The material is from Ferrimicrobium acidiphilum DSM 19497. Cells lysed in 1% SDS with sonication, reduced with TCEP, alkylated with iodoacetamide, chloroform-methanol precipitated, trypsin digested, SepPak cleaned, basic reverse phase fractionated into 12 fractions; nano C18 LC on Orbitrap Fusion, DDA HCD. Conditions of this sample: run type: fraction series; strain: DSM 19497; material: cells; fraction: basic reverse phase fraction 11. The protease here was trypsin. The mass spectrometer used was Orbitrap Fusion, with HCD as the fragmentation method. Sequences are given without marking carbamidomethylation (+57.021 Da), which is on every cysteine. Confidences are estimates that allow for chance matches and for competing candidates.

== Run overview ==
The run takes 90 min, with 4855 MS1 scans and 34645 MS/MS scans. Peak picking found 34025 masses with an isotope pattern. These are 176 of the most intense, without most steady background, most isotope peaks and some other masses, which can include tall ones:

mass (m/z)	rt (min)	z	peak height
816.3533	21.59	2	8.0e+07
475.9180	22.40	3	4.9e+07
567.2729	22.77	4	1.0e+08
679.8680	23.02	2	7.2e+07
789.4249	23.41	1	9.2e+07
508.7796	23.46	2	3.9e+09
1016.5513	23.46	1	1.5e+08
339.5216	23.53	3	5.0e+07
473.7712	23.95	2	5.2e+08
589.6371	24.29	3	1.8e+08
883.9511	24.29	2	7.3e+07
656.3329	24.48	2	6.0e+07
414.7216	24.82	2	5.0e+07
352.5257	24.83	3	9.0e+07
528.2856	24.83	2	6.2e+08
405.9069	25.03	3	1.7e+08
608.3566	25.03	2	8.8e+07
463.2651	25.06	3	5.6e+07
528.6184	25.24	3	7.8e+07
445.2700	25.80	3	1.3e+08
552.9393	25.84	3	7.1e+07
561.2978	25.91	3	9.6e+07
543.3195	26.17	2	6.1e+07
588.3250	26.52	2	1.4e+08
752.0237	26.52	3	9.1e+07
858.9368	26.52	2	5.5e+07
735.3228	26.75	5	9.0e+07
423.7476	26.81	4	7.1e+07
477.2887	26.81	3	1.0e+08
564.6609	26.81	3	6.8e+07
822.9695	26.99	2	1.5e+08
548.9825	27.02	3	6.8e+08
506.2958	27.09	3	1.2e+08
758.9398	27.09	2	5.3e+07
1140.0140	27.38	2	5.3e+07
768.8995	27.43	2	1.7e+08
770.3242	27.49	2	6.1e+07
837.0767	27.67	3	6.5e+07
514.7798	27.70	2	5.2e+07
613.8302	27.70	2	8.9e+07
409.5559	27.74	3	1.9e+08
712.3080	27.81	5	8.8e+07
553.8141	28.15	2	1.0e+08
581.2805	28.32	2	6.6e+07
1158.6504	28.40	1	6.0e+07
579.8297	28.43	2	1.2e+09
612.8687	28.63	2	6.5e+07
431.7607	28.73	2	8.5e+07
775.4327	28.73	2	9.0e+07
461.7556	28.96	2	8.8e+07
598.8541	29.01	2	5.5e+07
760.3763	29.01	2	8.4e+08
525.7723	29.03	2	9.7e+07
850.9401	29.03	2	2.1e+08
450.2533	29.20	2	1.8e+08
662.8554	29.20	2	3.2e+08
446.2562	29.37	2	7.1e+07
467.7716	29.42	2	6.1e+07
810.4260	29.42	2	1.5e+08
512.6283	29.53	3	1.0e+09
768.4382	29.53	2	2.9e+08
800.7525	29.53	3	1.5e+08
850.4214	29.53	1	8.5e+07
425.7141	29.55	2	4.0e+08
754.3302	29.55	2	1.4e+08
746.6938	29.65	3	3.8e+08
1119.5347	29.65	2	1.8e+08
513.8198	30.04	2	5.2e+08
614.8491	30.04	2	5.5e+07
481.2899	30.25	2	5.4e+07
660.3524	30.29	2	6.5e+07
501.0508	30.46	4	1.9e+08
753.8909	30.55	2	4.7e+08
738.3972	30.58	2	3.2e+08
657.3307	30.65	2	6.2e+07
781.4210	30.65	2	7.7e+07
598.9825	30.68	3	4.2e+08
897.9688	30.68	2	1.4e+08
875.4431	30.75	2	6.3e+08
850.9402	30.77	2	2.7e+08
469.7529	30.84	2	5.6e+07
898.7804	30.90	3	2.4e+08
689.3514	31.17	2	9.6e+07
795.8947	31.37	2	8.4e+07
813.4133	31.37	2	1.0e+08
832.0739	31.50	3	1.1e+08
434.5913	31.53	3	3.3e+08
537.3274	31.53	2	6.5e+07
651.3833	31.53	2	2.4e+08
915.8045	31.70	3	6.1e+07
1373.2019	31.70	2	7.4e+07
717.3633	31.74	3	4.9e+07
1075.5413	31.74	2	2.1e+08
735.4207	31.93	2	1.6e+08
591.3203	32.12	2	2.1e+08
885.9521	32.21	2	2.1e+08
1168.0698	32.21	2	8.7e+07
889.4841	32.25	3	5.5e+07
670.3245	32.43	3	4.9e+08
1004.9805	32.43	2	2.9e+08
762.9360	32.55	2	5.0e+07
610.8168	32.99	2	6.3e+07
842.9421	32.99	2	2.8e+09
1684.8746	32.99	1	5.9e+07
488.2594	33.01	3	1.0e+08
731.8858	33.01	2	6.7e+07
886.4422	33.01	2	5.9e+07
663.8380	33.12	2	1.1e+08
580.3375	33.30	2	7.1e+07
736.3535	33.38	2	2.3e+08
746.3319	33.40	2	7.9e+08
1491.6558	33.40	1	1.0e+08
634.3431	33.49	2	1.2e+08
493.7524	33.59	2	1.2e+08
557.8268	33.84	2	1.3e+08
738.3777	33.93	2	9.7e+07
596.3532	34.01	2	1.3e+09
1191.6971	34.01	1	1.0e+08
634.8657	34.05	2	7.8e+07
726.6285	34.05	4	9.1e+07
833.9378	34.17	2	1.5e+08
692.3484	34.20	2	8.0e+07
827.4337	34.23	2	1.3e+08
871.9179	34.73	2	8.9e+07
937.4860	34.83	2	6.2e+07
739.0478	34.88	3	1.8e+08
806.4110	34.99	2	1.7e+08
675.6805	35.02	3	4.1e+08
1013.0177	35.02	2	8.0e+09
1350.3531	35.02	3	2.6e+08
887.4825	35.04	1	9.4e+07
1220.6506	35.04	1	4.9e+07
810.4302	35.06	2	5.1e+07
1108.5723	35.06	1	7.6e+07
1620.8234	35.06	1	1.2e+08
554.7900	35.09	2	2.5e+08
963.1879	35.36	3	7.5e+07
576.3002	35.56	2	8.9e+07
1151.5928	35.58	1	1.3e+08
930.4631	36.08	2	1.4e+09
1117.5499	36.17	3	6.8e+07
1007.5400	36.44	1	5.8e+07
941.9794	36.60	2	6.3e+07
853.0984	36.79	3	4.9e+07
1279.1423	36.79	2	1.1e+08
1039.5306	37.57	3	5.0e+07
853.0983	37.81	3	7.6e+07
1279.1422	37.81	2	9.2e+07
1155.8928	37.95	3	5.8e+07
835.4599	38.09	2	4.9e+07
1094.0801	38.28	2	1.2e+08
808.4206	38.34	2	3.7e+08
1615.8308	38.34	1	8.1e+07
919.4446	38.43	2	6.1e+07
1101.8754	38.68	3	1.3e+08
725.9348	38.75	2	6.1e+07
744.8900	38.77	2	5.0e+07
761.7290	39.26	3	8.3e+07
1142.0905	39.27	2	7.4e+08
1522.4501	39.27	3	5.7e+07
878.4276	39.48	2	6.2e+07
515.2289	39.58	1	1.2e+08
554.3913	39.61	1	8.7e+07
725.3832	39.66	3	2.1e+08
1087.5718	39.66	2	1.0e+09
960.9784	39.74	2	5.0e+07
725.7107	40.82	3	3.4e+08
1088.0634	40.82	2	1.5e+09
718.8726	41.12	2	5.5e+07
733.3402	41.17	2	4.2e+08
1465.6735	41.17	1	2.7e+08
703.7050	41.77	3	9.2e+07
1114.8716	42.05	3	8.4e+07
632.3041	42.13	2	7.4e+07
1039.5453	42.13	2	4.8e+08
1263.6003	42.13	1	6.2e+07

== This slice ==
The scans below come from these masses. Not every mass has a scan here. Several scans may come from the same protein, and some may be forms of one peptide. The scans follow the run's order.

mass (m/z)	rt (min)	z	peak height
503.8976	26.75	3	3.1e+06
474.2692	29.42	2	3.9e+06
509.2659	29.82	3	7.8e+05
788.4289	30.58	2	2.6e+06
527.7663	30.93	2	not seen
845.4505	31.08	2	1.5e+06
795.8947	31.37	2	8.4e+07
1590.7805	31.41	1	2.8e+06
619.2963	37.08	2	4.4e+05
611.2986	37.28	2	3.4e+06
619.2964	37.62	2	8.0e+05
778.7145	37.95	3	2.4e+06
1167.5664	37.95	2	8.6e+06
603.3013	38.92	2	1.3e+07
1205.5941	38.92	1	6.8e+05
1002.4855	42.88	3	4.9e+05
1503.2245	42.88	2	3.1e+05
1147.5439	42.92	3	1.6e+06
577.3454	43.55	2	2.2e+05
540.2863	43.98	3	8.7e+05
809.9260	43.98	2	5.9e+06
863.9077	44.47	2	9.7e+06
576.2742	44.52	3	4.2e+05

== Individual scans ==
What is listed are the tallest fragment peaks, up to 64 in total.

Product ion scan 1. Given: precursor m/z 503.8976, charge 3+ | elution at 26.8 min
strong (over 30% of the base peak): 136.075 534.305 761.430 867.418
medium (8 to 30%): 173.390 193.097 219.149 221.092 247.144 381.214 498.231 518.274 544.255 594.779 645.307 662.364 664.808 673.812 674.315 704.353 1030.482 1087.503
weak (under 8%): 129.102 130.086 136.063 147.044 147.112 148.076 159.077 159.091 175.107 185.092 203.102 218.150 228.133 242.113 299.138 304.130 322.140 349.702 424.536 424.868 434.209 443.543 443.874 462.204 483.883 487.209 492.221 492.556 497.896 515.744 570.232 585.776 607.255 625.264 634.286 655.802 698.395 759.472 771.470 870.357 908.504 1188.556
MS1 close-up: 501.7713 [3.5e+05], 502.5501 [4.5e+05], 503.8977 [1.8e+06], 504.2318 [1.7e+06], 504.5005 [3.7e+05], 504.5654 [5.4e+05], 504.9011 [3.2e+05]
Call: YGTTGYYWHYAK [99%]
Source protein: Heme-binding protein A (hbpA, A0A0D8FTQ9)
Assigned peaks: 147.11 [y1] | 218.15 [y2] | 381.21 [y3] | 518.27 [y4] | 704.35 [y5] | 867.42 [y6] | 434.21 [y6++] | 1030.48 [y7] | 515.74 [y7++] | 1087.50 [y8] | 544.26 [y8++] | 1188.56 [y9] | 594.78 [y9++] | 645.31 [y10++] | 673.81 [y11++] | 221.09 [b2] | 322.14 [b3] | 129.10 [y1-H2O] | 130.09 [y1-NH3] | 585.78 [y9-H2O++] | 664.81 [y11-H2O++] | 304.13 [b3-H2O] | 462.20 [b5-H2O] | 625.26 [b6-H2O] | 193.10 [a2] | 497.90 [precursor-H2O+++] | 159.08 [GT internal] | 175.11 [TT-CO internal] | 185.09 [TT-H2O internal] | 203.10 [TT internal] | 487.21 [YWH internal] | 136.08 [immonium Y] | 159.09 [immonium W] | 498.23 [precursor-H2O+++ isotope] | 674.32 [y11++ isotope]

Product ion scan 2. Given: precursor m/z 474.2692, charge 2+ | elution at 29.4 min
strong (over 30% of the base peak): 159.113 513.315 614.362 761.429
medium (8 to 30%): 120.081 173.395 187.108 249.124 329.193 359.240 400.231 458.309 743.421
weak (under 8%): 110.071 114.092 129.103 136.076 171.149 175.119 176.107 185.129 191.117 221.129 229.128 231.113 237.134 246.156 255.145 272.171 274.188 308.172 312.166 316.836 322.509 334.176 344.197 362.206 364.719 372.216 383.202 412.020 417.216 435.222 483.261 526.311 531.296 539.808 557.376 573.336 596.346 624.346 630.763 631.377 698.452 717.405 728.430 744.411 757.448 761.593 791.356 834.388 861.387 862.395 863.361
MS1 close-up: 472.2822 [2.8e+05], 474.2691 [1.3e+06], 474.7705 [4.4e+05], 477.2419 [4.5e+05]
Call: SVFTLAGPR [99%]
Source protein: glutamate formimidoyltransferase (FEAC_18680, A0A0D8FTV9)
Assigned peaks: 175.12 [y1] | 272.17 [y2] | 329.19 [y3] | 400.23 [y4] | 513.32 [y5] | 614.36 [y6] | 761.43 [y7] | 187.11 [b2] | 334.18 [b3] | 435.22 [b4] | 255.15 [y2-NH3] | 312.17 [y3-NH3] | 383.20 [y4-NH3] | 596.35 [y6-H2O] | 743.42 [y7-H2O] | 744.41 [y7-NH3] | 372.22 [y7-H2O++] | 417.22 [b4-H2O] | 159.11 [a2] | 185.13 [LA internal] | 221.13 [FT-CO internal] | 231.11 [FT-H2O internal] | 249.12 [FT internal] | 344.20 [FTL-H2O internal] | 362.21 [FTL internal] | 120.08 [immonium F]

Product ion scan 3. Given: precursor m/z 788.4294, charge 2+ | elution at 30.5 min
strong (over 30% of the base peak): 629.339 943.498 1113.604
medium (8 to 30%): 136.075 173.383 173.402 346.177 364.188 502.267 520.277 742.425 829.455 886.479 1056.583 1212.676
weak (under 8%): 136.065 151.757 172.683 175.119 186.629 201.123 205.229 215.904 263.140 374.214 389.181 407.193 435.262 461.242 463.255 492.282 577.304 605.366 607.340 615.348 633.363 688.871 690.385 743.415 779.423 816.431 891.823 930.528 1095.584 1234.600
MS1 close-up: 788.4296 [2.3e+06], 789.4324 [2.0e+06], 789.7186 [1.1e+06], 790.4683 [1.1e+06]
Call: LSYVGIGGSIPASAQR [99%]
Source protein: Heme-binding protein A (hbpA, A0A0D8FTQ9)
Assigned peaks: 175.12 [y1] | 374.21 [y3] | 461.24 [y4] | 629.34 [y6] | 742.43 [y7] | 829.46 [y8] | 886.48 [y9] | 943.50 [y10] | 1056.58 [y11] | 1113.60 [y12] | 1212.68 [y13] | 201.12 [b2] | 364.19 [b3] | 463.26 [b4] | 520.28 [b5] | 633.36 [b6] | 690.39 [b7] | 1095.58 [y12-H2O] | 346.18 [b3-H2O] | 502.27 [b5-H2O] | 615.35 [b6-H2O] | 816.43 [b9-H2O] | 435.26 [a4] | 492.28 [a5] | 605.37 [a6] | 779.42 [precursor-H2O++] | 263.14 [YV internal] | 407.19 [SYVG internal] | 136.08 [immonium Y]

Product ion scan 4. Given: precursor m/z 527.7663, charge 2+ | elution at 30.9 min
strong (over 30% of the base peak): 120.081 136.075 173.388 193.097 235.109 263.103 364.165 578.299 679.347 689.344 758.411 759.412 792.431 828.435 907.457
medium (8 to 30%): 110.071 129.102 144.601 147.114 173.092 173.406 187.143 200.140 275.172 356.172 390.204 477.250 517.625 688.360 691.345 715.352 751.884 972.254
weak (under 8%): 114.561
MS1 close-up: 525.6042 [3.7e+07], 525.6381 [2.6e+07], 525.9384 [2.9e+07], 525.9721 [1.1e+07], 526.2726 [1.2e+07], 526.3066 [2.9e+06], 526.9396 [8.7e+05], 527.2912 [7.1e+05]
Call: FDLTTIGCK [99%]
Source protein: TIGR04255 family protein (FEAC_15140, A0A0D8FWV6)
Assigned peaks: 147.11 [y1] | 364.17 [y3] | 477.25 [y4] | 578.30 [y5] | 679.35 [y6] | 792.43 [y7] | 907.46 [y8] | 263.10 [b2] | 129.10 [y1-H2O] | 235.11 [a2] | 120.08 [immonium F]

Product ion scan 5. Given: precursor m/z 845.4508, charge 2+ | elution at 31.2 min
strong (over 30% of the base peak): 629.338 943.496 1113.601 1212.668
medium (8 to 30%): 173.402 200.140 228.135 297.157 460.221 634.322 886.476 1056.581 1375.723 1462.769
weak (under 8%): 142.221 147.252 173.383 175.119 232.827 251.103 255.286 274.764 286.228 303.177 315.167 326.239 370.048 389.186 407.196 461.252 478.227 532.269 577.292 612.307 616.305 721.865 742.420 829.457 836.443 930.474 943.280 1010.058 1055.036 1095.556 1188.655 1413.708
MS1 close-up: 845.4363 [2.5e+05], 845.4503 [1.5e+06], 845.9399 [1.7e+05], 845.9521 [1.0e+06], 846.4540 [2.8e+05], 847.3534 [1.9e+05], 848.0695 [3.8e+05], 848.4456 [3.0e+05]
Against scan 3, the neutral mass is about 114.04 Da heavier. Recurring here: scan 3's y6, y7, y8, y9, y10, y11, y12 and y13. Shifted by that mass: scan 3's b2 to 315.17 (b3 here), b3 to 478.23 (b4 here), b4 to 577.29 (b5 here), b5 to 634.32 (b6 here).
Call: NLSYVGIGGSIPASAQR [99%]
Source protein: Heme-binding protein A (hbpA, A0A0D8FTQ9)
Assigned peaks: 175.12 [y1] | 303.18 [y2] | 461.25 [y4] | 629.34 [y6] | 742.42 [y7] | 829.46 [y8] | 886.48 [y9] | 943.50 [y10] | 1056.58 [y11] | 1113.60 [y12] | 1212.67 [y13] | 1375.72 [y14] | 1462.77 [y15] | 228.14 [b2] | 315.17 [b3] | 478.23 [b4] | 577.29 [b5] | 634.32 [b6] | 612.31 [y6-NH3] | 297.16 [b3-H2O] | 460.22 [b4-H2O] | 616.31 [b6-H2O] | 930.47 [b10-H2O] | 200.14 [a2] | 836.44 [precursor-H2O++] | 251.10 [SY internal] | 407.20 [SYVG internal]

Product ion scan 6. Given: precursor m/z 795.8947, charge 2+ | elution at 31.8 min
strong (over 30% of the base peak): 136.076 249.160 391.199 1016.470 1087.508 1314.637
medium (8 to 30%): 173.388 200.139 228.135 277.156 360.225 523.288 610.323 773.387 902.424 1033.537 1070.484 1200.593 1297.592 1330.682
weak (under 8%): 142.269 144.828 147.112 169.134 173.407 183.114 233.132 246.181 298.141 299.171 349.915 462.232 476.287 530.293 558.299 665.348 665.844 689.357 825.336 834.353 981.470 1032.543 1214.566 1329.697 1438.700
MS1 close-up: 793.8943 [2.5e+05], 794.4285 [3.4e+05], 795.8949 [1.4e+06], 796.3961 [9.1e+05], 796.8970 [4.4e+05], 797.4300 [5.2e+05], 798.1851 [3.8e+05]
Call: YLNLANEYSYNVK [99%]
Source protein: Heme-binding protein A (hbpA, A0A0D8FTQ9)
Assigned peaks: 147.11 [y1] | 246.18 [y2] | 360.23 [y3] | 523.29 [y4] | 610.32 [y5] | 773.39 [y6] | 902.42 [y7] | 1016.47 [y8] | 1087.51 [y9] | 1200.59 [y10] | 1314.64 [y11] | 277.16 [b2] | 391.20 [b3] | 689.36 [b6] | 981.47 [b8] | 1070.48 [y9-NH3] | 558.30 [b5-NH3] | 249.16 [a2] | 200.14 [LN-CO internal] | 228.14 [LN internal] | 299.17 [NLA internal] | 136.08 [immonium Y]

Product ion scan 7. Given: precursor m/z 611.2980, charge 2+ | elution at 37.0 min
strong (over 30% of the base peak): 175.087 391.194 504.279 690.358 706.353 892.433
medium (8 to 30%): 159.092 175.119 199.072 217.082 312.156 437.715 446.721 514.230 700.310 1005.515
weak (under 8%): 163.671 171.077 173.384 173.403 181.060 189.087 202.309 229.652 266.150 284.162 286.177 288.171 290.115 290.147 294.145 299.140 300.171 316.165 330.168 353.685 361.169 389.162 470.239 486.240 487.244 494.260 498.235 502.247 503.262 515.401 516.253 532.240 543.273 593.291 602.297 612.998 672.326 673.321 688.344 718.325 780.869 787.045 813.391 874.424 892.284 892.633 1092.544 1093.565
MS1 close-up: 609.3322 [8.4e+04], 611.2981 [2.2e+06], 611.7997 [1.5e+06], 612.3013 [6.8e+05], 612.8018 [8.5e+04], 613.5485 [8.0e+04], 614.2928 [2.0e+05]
Call: ESLW[Oxidation]WLTDR [45%]; or ESLWW[Oxidation]LTDR [30%]
These differ only in where the modification sits.
Source protein: ATP-binding protein (FEAC_18530, A0A0D8FTV0), if the peptide is right
Assigned peaks under the best match: 175.12 [y1] | 290.15 [y2] | 391.19 [y3] | 504.28 [y4] | 690.36 [y5] | 892.43 [y6] | 446.72 [y6++] | 1005.52 [y7] | 503.26 [y7++] | 1092.54 [y8] | 217.08 [b2] | 330.17 [b3] | 532.24 [b4] | 718.33 [b5] | 874.42 [y6-H2O] | 437.72 [y6-H2O++] | 494.26 [y7-H2O++] | 199.07 [b2-H2O] | 312.16 [b3-H2O] | 514.23 [b4-H2O] | 700.31 [b5-H2O] | 813.39 [b6-H2O] | 189.09 [a2] | 602.30 [precursor-H2O++] | 288.17 [LW[Oxidation]-CO internal] | 300.17 [WL internal] | 316.17 [LW[Oxidation] internal] | 361.17 [W[Oxidation]W-CO internal] | 389.16 [W[Oxidation]W internal] | 502.25 [LW[Oxidation]W internal] | 159.09 [immonium W]

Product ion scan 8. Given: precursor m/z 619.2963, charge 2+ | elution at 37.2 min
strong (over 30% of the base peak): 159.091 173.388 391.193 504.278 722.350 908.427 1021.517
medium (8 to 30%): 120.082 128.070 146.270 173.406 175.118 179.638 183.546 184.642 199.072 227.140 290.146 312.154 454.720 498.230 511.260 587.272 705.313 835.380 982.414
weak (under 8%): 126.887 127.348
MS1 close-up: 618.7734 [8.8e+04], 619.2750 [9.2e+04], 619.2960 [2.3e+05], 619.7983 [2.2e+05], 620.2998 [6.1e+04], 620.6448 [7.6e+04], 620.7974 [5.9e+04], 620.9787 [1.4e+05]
Call: ESLWW[Dioxidation]LTDR [90%]
Source protein: ATP-binding protein (FEAC_18530, A0A0D8FTV0)
Assigned peaks: 175.12 [y1] | 290.15 [y2] | 391.19 [y3] | 504.28 [y4] | 722.35 [y5] | 908.43 [y6] | 454.72 [y6++] | 1021.52 [y7] | 511.26 [y7++] | 705.31 [y5-NH3] | 199.07 [b2-H2O] | 312.15 [b3-H2O] | 498.23 [b4-H2O] | 159.09 [immonium W]

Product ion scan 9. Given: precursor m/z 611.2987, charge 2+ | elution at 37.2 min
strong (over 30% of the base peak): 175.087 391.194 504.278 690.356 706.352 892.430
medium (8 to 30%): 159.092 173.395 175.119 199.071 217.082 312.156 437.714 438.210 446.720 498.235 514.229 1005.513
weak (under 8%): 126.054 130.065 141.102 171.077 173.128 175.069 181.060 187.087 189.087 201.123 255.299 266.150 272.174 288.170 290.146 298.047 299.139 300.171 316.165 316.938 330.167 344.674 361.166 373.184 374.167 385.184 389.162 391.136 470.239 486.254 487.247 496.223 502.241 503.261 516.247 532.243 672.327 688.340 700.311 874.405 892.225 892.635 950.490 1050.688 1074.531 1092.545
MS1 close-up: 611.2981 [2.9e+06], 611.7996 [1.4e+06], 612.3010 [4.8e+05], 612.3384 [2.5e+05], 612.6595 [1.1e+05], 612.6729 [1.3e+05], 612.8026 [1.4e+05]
Against scan 8, the neutral mass is about 16.00 Da lighter. Recurring here: scan 8's y1, y2, y3 and y4. Moved by the same mass, divided by the ion's charge: that scan's y5 to 706.35, y6 to 892.43, y6++ to 446.72, y7 to 1005.51, y7++ to 503.26.
Call: ESLWW[Oxidation]LTDR [70%]; or ESLW[Oxidation]WLTDR [5%]
These differ only in where the modification sits.
Source protein: ATP-binding protein (FEAC_18530, A0A0D8FTV0), if the peptide is right
Assigned peaks under the best match: 175.12 [y1] | 290.15 [y2] | 391.19 [y3] | 504.28 [y4] | 706.35 [y5] | 892.43 [y6] | 446.72 [y6++] | 1005.51 [y7] | 503.26 [y7++] | 1092.55 [y8] | 217.08 [b2] | 330.17 [b3] | 516.25 [b4] | 373.18 [y3-H2O] | 374.17 [y3-NH3] | 487.25 [y4-NH3] | 688.34 [y5-H2O] | 344.67 [y5-H2O++] | 437.71 [y6-H2O++] | 438.21 [y6-NH3++] | 1074.53 [y8-H2O] | 199.07 [b2-H2O] | 312.16 [b3-H2O] | 498.24 [b4-H2O] | 700.31 [b5-H2O] | 189.09 [a2] | 173.13 [SL-CO internal] | 201.12 [SL internal] | 272.17 [LW-CO internal] | 288.17 [W[Oxidation]L-CO internal] | 300.17 [LW internal] | 316.17 [W[Oxidation]L internal] | 361.17 [WW[Oxidation]-CO internal] | 389.16 [WW[Oxidation] internal] | 502.24 [LWW[Oxidation] internal] | 532.24 [W[Oxidation]LTD internal] | 159.09 [immonium W]

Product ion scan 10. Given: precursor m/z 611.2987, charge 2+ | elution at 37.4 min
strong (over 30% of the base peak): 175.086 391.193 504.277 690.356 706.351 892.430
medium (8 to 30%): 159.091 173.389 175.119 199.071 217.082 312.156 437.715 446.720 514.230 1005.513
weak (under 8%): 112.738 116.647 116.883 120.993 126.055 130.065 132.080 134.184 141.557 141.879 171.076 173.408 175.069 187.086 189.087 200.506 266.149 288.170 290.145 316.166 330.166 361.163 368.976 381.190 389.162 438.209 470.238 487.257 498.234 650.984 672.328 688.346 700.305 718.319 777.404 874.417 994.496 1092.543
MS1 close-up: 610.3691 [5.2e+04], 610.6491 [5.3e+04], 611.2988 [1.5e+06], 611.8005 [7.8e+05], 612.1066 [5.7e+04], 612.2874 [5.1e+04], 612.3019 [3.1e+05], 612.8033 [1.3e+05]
Call: ESLWW[Oxidation]LTDR [45%]; or ESLW[Oxidation]WLTDR [30%]
These differ only in where the modification sits.
Source protein: ATP-binding protein (FEAC_18530, A0A0D8FTV0), if the peptide is right
Assigned peaks under the best match: 175.12 [y1] | 290.15 [y2] | 391.19 [y3] | 504.28 [y4] | 706.35 [y5] | 892.43 [y6] | 446.72 [y6++] | 1005.51 [y7] | 1092.54 [y8] | 217.08 [b2] | 330.17 [b3] | 718.32 [b5] | 688.35 [y5-H2O] | 874.42 [y6-H2O] | 437.72 [y6-H2O++] | 438.21 [y6-NH3++] | 199.07 [b2-H2O] | 312.16 [b3-H2O] | 498.23 [b4-H2O] | 700.31 [b5-H2O] | 189.09 [a2] | 288.17 [W[Oxidation]L-CO internal] | 316.17 [W[Oxidation]L internal] | 361.16 [WW[Oxidation]-CO internal] | 389.16 [WW[Oxidation] internal] | 159.09 [immonium W]

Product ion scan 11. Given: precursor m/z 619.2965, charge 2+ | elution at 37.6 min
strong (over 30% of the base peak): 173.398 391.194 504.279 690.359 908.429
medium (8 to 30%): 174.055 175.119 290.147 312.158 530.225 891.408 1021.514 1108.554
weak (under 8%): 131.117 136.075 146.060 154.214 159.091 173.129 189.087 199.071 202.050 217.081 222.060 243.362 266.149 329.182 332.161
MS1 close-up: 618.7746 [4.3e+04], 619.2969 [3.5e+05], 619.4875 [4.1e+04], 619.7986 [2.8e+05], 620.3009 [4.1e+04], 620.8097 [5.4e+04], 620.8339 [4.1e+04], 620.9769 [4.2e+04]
Same precursor as scan 8 and at about the same time. A modification may sit on another residue here, which would move the fragments between the two sites. The peaks in common include scan 8's y1, y2, y3, y4, y6 and y7.
Call: ESLW[Dioxidation]WLTDR [90%]
Source protein: ATP-binding protein (FEAC_18530, A0A0D8FTV0)
Assigned peaks: 175.12 [y1] | 290.15 [y2] | 391.19 [y3] | 504.28 [y4] | 690.36 [y5] | 908.43 [y6] | 1021.51 [y7] | 1108.55 [y8] | 217.08 [b2] | 891.41 [y6-NH3] | 199.07 [b2-H2O] | 312.16 [b3-H2O] | 530.23 [b4-H2O] | 189.09 [a2] | 332.16 [LW[Dioxidation] internal] | 159.09 [immonium W]

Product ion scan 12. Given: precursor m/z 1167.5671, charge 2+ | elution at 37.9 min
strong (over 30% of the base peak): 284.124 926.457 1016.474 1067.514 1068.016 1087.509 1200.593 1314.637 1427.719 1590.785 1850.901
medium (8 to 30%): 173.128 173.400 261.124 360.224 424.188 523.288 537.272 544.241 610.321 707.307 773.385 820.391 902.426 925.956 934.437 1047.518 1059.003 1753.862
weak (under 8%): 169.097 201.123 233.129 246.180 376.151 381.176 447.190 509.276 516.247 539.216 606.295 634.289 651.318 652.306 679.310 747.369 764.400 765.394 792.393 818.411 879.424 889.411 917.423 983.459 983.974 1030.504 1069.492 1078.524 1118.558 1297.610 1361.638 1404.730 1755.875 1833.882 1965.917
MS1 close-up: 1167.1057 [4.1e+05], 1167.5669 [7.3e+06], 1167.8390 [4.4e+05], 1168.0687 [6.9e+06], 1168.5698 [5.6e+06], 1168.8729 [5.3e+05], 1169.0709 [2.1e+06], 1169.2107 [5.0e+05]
Compared with scan 6, this peptide measures about 743.34 Da heavier. Shared peaks include scan 6's y4, y5, y6, y7, y8, y9, y10 and y11.
Call: TVPADPYYLNLANEYSYNVK [99%]
Source protein: Heme-binding protein A (hbpA, A0A0D8FTQ9)
Assigned peaks: 246.18 [y2] | 360.22 [y3] | 523.29 [y4] | 610.32 [y5] | 773.39 [y6] | 902.43 [y7] | 1016.47 [y8] | 1087.51 [y9] | 1200.59 [y10] | 1314.64 [y11] | 1427.72 [y12] | 1590.79 [y13] | 1753.86 [y14] | 1850.90 [y15] | 925.96 [y15++] | 1965.92 [y16] | 983.46 [y16++] | 1067.51 [y18++] | 201.12 [b2] | 1069.49 [y9-H2O] | 1297.61 [y11-NH3] | 1833.88 [y15-NH3] | 1059.00 [y18-NH3++] | 889.41 [b8-H2O] | 173.13 [a2] | 169.10 [PA internal] | 233.13 [PY-CO internal] | 261.12 [PY internal] | 284.12 [PAD internal] | 376.15 [DPY internal] | 381.18 [PADP internal] | 424.19 [PYY internal] | 447.19 [ADPY internal] | 537.27 [PYYL internal] | 539.22 [DPYY internal] | 544.24 [PADPY internal] | 651.32 [PYYLN internal] | 707.31 [PADPYY internal] | 764.40 [PYYLNL internal] | 926.46 [y15++ isotope] | 1068.02 [y18++ isotope]

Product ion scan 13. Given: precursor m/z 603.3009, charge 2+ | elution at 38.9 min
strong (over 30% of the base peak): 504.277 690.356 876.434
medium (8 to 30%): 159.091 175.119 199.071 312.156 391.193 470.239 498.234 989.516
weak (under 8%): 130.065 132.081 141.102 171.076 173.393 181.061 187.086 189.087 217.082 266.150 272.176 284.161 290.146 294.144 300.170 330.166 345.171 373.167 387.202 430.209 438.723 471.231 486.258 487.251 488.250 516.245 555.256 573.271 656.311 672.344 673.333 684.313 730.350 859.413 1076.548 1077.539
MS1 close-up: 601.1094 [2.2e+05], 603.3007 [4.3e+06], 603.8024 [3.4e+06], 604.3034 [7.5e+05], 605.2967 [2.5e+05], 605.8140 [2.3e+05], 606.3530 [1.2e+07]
Compared with scan 8, the neutral mass is about 31.99 Da lighter. The peaks in common include scan 8's y1, y2, y3 and y4. Shifted by that mass, divided by the ion's charge: scan 8's y5 to 690.36, y6 to 876.43, y6++ to 438.72, y7 to 989.52.
Call: ESLWWLTDR [99%]
Source protein: ATP-binding protein (FEAC_18530, A0A0D8FTV0)
Assigned peaks: 175.12 [y1] | 290.15 [y2] | 391.19 [y3] | 504.28 [y4] | 690.36 [y5] | 876.43 [y6] | 438.72 [y6++] | 989.52 [y7] | 1076.55 [y8] | 217.08 [b2] | 330.17 [b3] | 516.25 [b4] | 487.25 [y4-NH3] | 672.34 [y5-H2O] | 673.33 [y5-NH3] | 859.41 [y6-NH3] | 430.21 [y6-NH3++] | 199.07 [b2-H2O] | 312.16 [b3-H2O] | 498.23 [b4-H2O] | 684.31 [b5-H2O] | 189.09 [a2] | 488.25 [a4] | 272.18 [LW-CO internal] | 300.17 [LW internal] | 345.17 [WW-CO internal] | 373.17 [WW internal] | 387.20 [SLW internal] | 159.09 [immonium W]

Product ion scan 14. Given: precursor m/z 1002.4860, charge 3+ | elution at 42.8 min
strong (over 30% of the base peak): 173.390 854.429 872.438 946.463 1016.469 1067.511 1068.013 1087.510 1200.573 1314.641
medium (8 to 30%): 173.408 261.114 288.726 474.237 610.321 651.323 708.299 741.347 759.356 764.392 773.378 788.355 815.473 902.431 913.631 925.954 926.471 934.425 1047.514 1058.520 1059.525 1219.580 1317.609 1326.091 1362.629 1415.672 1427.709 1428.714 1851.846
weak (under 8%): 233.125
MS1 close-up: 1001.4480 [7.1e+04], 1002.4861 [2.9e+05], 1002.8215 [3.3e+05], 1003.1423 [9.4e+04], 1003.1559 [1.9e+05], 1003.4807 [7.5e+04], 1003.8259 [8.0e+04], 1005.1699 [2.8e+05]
Compared with scan 12, this peptide measures about 671.32 Da heavier. The peaks in common include scan 12's y5, y7, y8, y9, y11, y12, y15++ and y18++. Moved by the same mass: that scan's b2 to 872.44 (b9 here).
Call: GLIDGTDTVPADPYYLNLANEYSYNVK [90%]
Source protein: Heme-binding protein A (hbpA, A0A0D8FTQ9)
Assigned peaks: 610.32 [y5] | 902.43 [y7] | 1016.47 [y8] | 1087.51 [y9] | 1314.64 [y11] | 1427.71 [y12] | 925.95 [y15++] | 1067.51 [y18++] | 773.38 [b8] | 872.44 [b9] | 1415.67 [b14] | 1058.52 [y18-H2O++] | 854.43 [b9-H2O] | 1068.01 [y18++ isotope] | 1428.71 [y12 isotope]

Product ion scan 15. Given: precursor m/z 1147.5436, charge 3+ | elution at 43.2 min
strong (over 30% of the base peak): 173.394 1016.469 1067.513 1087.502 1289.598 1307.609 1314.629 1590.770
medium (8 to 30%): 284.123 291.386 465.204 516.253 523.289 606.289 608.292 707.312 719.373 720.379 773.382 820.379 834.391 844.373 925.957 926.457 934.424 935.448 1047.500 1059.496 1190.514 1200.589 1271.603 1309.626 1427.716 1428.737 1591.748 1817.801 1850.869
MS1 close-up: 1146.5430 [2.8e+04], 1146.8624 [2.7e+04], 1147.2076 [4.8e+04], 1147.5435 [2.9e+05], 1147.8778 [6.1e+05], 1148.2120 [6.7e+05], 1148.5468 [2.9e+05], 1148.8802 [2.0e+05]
Relative to scan 14, this peptide measures about 435.17 Da heavier. The peaks in common include that scan's y8, y9, y11, y12, y15++ and y18++. Shifted by that mass: that scan's b9 to 1307.61 (b14 here), b14 to 1850.87 (b19 here).
Call: ASGGYGLIDGTDTVPADPYYLNLANEYSYNVK [90%]
Source protein: Heme-binding protein A (hbpA, A0A0D8FTQ9)
Assigned peaks: 523.29 [y4] | 773.38 [y6] | 1016.47 [y8] | 1087.50 [y9] | 1200.59 [y10] | 1314.63 [y11] | 1427.72 [y12] | 1590.77 [y13] | 925.96 [y15++] | 1067.51 [y18++] | 606.29 [b7] | 719.37 [b8] | 834.39 [b9] | 1307.61 [b14] | 1850.87 [b19] | 1190.51 [b13-H2O] | 1289.60 [b14-H2O] | 284.12 [PAD internal] | 926.46 [y15++ isotope]

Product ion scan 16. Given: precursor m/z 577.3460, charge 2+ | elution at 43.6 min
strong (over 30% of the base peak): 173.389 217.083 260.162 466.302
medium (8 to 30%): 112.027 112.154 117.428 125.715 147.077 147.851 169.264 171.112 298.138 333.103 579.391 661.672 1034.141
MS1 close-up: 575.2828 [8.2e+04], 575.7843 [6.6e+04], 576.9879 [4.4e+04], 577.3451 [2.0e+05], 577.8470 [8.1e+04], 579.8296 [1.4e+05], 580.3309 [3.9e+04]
Call: LAAPLIVSELGA [85%]
Source protein: Heme-binding protein A (hbpA, A0A0D8FTQ9)
Assigned peaks: 147.08 [y2] | 260.16 [y3] | 466.30 [b5] | 579.39 [b6]

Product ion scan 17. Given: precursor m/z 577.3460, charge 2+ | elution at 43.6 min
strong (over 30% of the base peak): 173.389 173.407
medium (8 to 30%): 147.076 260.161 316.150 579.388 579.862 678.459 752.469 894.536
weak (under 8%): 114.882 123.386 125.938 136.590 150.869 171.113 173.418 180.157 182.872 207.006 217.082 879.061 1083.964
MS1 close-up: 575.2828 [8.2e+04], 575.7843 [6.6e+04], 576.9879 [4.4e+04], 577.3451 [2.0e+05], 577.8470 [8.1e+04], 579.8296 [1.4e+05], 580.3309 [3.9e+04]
The same precursor as scan 16 and at about the same time. Recurring here: that scan's b6, y2 and y3.
Call: LAAPLIVSELGA [85%]
Source protein: Heme-binding protein A (hbpA, A0A0D8FTQ9)
Assigned peaks: 147.08 [y2] | 260.16 [y3] | 579.39 [b6] | 678.46 [b7] | 894.54 [b9]

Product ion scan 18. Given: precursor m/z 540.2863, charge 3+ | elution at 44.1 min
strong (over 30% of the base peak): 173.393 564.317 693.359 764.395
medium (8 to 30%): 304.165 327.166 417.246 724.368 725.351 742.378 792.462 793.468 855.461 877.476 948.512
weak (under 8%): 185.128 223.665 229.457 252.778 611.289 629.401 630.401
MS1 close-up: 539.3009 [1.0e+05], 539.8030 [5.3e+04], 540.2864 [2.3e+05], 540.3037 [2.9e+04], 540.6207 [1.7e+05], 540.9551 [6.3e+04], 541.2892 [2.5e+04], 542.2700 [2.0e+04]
Call: LGGDNLTALAEFIER [99%]
Source protein: Gamma-glutamylputrescine oxidoreductase (puuB2, A0A0D8FXG9)
Assigned peaks: 304.17 [y2] | 417.25 [y3] | 564.32 [y4] | 693.36 [y5] | 764.40 [y6] | 877.48 [y7] | 948.51 [y8] | 742.38 [b8] | 855.46 [b9] | 724.37 [b8-H2O] | 725.35 [b8-NH3] | 185.13 [AL internal]

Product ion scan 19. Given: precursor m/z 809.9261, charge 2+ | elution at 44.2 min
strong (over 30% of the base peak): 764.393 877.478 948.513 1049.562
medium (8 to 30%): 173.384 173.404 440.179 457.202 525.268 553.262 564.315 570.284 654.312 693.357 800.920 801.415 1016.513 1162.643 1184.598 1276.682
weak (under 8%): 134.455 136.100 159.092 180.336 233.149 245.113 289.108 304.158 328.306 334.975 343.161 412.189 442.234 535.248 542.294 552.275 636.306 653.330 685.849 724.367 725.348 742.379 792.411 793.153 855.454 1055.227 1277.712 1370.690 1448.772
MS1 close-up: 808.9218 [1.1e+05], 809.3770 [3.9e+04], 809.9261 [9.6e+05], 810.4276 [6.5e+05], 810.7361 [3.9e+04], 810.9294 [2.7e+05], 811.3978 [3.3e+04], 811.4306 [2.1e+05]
Same neutral mass as scan 18, at another charge and at about the same time. The peaks in common include scan 18's b8, b9, y2, y4, y5, y6, y7 and y8.
Call: LGGDNLTALAEFIER [99%]
Source protein: Gamma-glutamylputrescine oxidoreductase (puuB2, A0A0D8FXG9)
Assigned peaks: 304.16 [y2] | 564.32 [y4] | 693.36 [y5] | 764.39 [y6] | 877.48 [y7] | 948.51 [y8] | 1049.56 [y9] | 1162.64 [y10] | 1276.68 [y11] | 343.16 [b4] | 457.20 [b5] | 570.28 [b6] | 742.38 [b8] | 855.45 [b9] | 440.18 [b5-NH3] | 552.28 [b6-H2O] | 553.26 [b6-NH3] | 653.33 [b7-H2O] | 654.31 [b7-NH3] | 724.37 [b8-H2O] | 725.35 [b8-NH3] | 1184.60 [b12-H2O] | 542.29 [a6] | 800.92 [precursor-H2O++] | 801.42 [precursor-NH3++]

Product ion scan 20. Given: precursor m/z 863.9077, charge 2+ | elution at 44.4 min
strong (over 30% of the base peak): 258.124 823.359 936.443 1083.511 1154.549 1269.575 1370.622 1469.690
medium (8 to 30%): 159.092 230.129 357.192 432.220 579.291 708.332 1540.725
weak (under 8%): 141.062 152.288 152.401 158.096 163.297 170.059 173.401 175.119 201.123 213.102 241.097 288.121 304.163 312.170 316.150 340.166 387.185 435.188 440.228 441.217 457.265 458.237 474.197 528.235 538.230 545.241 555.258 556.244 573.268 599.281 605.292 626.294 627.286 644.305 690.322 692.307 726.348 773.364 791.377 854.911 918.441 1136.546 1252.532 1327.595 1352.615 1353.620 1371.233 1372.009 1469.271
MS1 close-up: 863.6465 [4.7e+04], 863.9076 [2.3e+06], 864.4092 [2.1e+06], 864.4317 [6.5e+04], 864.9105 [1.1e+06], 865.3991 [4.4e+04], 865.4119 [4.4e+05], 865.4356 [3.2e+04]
Call: WAVTDAFLDEFGAER [99%]
Source protein: TIGR04255 family protein (FEAC_15140, A0A0D8FWV6)
Assigned peaks: 175.12 [y1] | 304.16 [y2] | 432.22 [y4] | 579.29 [y5] | 708.33 [y6] | 823.36 [y7] | 936.44 [y8] | 1083.51 [y9] | 1154.55 [y10] | 1269.58 [y11] | 1370.62 [y12] | 1469.69 [y13] | 1540.73 [y14] | 258.12 [b2] | 357.19 [b3] | 458.24 [b4] | 573.27 [b5] | 644.31 [b6] | 791.38 [b7] | 1352.62 [b12] | 690.32 [y6-H2O] | 918.44 [y8-H2O] | 1136.55 [y10-H2O] | 726.35 [y13-H2O++] | 440.23 [b4-H2O] | 555.26 [b5-H2O] | 626.29 [b6-H2O] | 773.36 [b7-H2O] | 230.13 [a2] | 201.12 [VT internal] | 288.12 [TDA internal] | 316.15 [VTD internal] | 387.19 [AVTD internal] | 435.19 [TDAF internal] | 159.09 [immonium W] | 1353.62 [b12 isotope]

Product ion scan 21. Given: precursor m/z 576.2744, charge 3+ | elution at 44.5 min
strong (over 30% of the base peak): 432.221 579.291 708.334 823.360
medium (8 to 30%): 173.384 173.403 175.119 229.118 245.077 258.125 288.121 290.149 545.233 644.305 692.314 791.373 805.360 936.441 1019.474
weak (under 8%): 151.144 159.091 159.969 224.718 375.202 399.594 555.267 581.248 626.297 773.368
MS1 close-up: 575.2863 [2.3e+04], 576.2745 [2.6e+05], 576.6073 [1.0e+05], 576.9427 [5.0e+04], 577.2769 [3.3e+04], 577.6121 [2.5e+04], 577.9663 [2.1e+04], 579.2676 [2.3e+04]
The same neutral mass as scan 20, at another charge and at about the same time. The peaks in common include that scan's b6, b7, y1, y4, y5, y6, y7 and y8.
Call: WAVTDAFLDEFGAER [99%]
Source protein: TIGR04255 family protein (FEAC_15140, A0A0D8FWV6)
Assigned peaks: 175.12 [y1] | 375.20 [y3] | 432.22 [y4] | 579.29 [y5] | 290.15 [y5++] | 708.33 [y6] | 823.36 [y7] | 936.44 [y8] | 258.13 [b2] | 644.31 [b6] | 791.37 [b7] | 1019.47 [b9] | 626.30 [b6-H2O] | 773.37 [b7-H2O] | 229.12 [LD internal] | 245.08 [DE internal] | 288.12 [TDA internal] | 159.09 [immonium W]

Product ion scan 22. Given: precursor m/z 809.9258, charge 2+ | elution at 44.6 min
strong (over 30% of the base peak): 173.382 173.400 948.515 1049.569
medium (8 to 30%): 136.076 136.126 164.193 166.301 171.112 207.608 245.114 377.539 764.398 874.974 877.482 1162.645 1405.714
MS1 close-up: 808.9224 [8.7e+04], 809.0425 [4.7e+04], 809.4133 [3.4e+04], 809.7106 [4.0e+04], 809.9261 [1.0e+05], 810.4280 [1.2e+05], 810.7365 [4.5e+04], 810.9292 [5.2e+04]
Same neutral mass as scan 18, at another charge and at about the same time. Recurring here: scan 18's y6, y7 and y8.
Call: LGGDNLTALAEFIER [90%]
Source protein: Gamma-glutamylputrescine oxidoreductase (puuB2, A0A0D8FXG9)
Assigned peaks: 764.40 [y6] | 877.48 [y7] | 948.52 [y8] | 1049.57 [y9] | 1162.65 [y10] | 171.11 [b2]

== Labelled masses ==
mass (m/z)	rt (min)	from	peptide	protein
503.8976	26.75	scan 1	YGTTGYYWHYAK	hbpA
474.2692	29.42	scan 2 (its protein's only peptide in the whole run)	SVFTLAGPR	glutamate formimidoyltransferase (A0A0D8FTV9) (rests on one peptide)
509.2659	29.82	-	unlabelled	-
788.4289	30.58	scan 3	LSYVGIGGSIPASAQR	hbpA
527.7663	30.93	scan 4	FDLTTIGCK	TIGR04255 family protein (A0A0D8FWV6)
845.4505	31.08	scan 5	NLSYVGIGGSIPASAQR	hbpA
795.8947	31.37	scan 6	YLNLANEYSYNVK	hbpA
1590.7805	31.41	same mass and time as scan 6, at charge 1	YLNLANEYSYNVK	hbpA
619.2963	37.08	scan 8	ESLWW[Dioxidation]LTDR	ATP-binding protein (A0A0D8FTV0)
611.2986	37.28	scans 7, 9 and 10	ESLWW[Oxidation]LTDR (uncertain)	ATP-binding protein (A0A0D8FTV0), if the peptide is right
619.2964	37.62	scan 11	ESLW[Dioxidation]WLTDR	ATP-binding protein (A0A0D8FTV0)
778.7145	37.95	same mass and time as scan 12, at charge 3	TVPADPYYLNLANEYSYNVK	hbpA
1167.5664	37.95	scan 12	TVPADPYYLNLANEYSYNVK	hbpA
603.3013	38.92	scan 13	ESLWWLTDR	ATP-binding protein (A0A0D8FTV0)
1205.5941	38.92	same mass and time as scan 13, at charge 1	ESLWWLTDR	ATP-binding protein (A0A0D8FTV0)
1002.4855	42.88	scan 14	GLIDGTDTVPADPYYLNLANEYSYNVK	hbpA
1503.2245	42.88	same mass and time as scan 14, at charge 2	GLIDGTDTVPADPYYLNLANEYSYNVK	hbpA
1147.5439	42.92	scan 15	ASGGYGLIDGTDTVPADPYYLNLANEYSYNVK	hbpA
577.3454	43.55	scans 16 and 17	LAAPLIVSELGA	hbpA
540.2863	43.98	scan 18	LGGDNLTALAEFIER	puuB2
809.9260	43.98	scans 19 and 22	LGGDNLTALAEFIER	puuB2
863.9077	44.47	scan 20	WAVTDAFLDEFGAER	TIGR04255 family protein (A0A0D8FWV6)
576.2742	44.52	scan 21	WAVTDAFLDEFGAER	TIGR04255 family protein (A0A0D8FWV6)

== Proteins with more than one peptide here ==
- Scans 1, 3, 5, 6, 12, 14, 15, 16 and 17: 8 peptides of Heme-binding protein A (hbpA, A0A0D8FTQ9). These scans cover residues 315-346, 375-386, 427-438 and 504-520 of its 525 residues.
- Scans 4, 20 and 21: 2 peptides of TIGR04255 family protein (FEAC_15140, A0A0D8FWV6). These scans cover residues 264-272 and 286-300 of its 300 residues.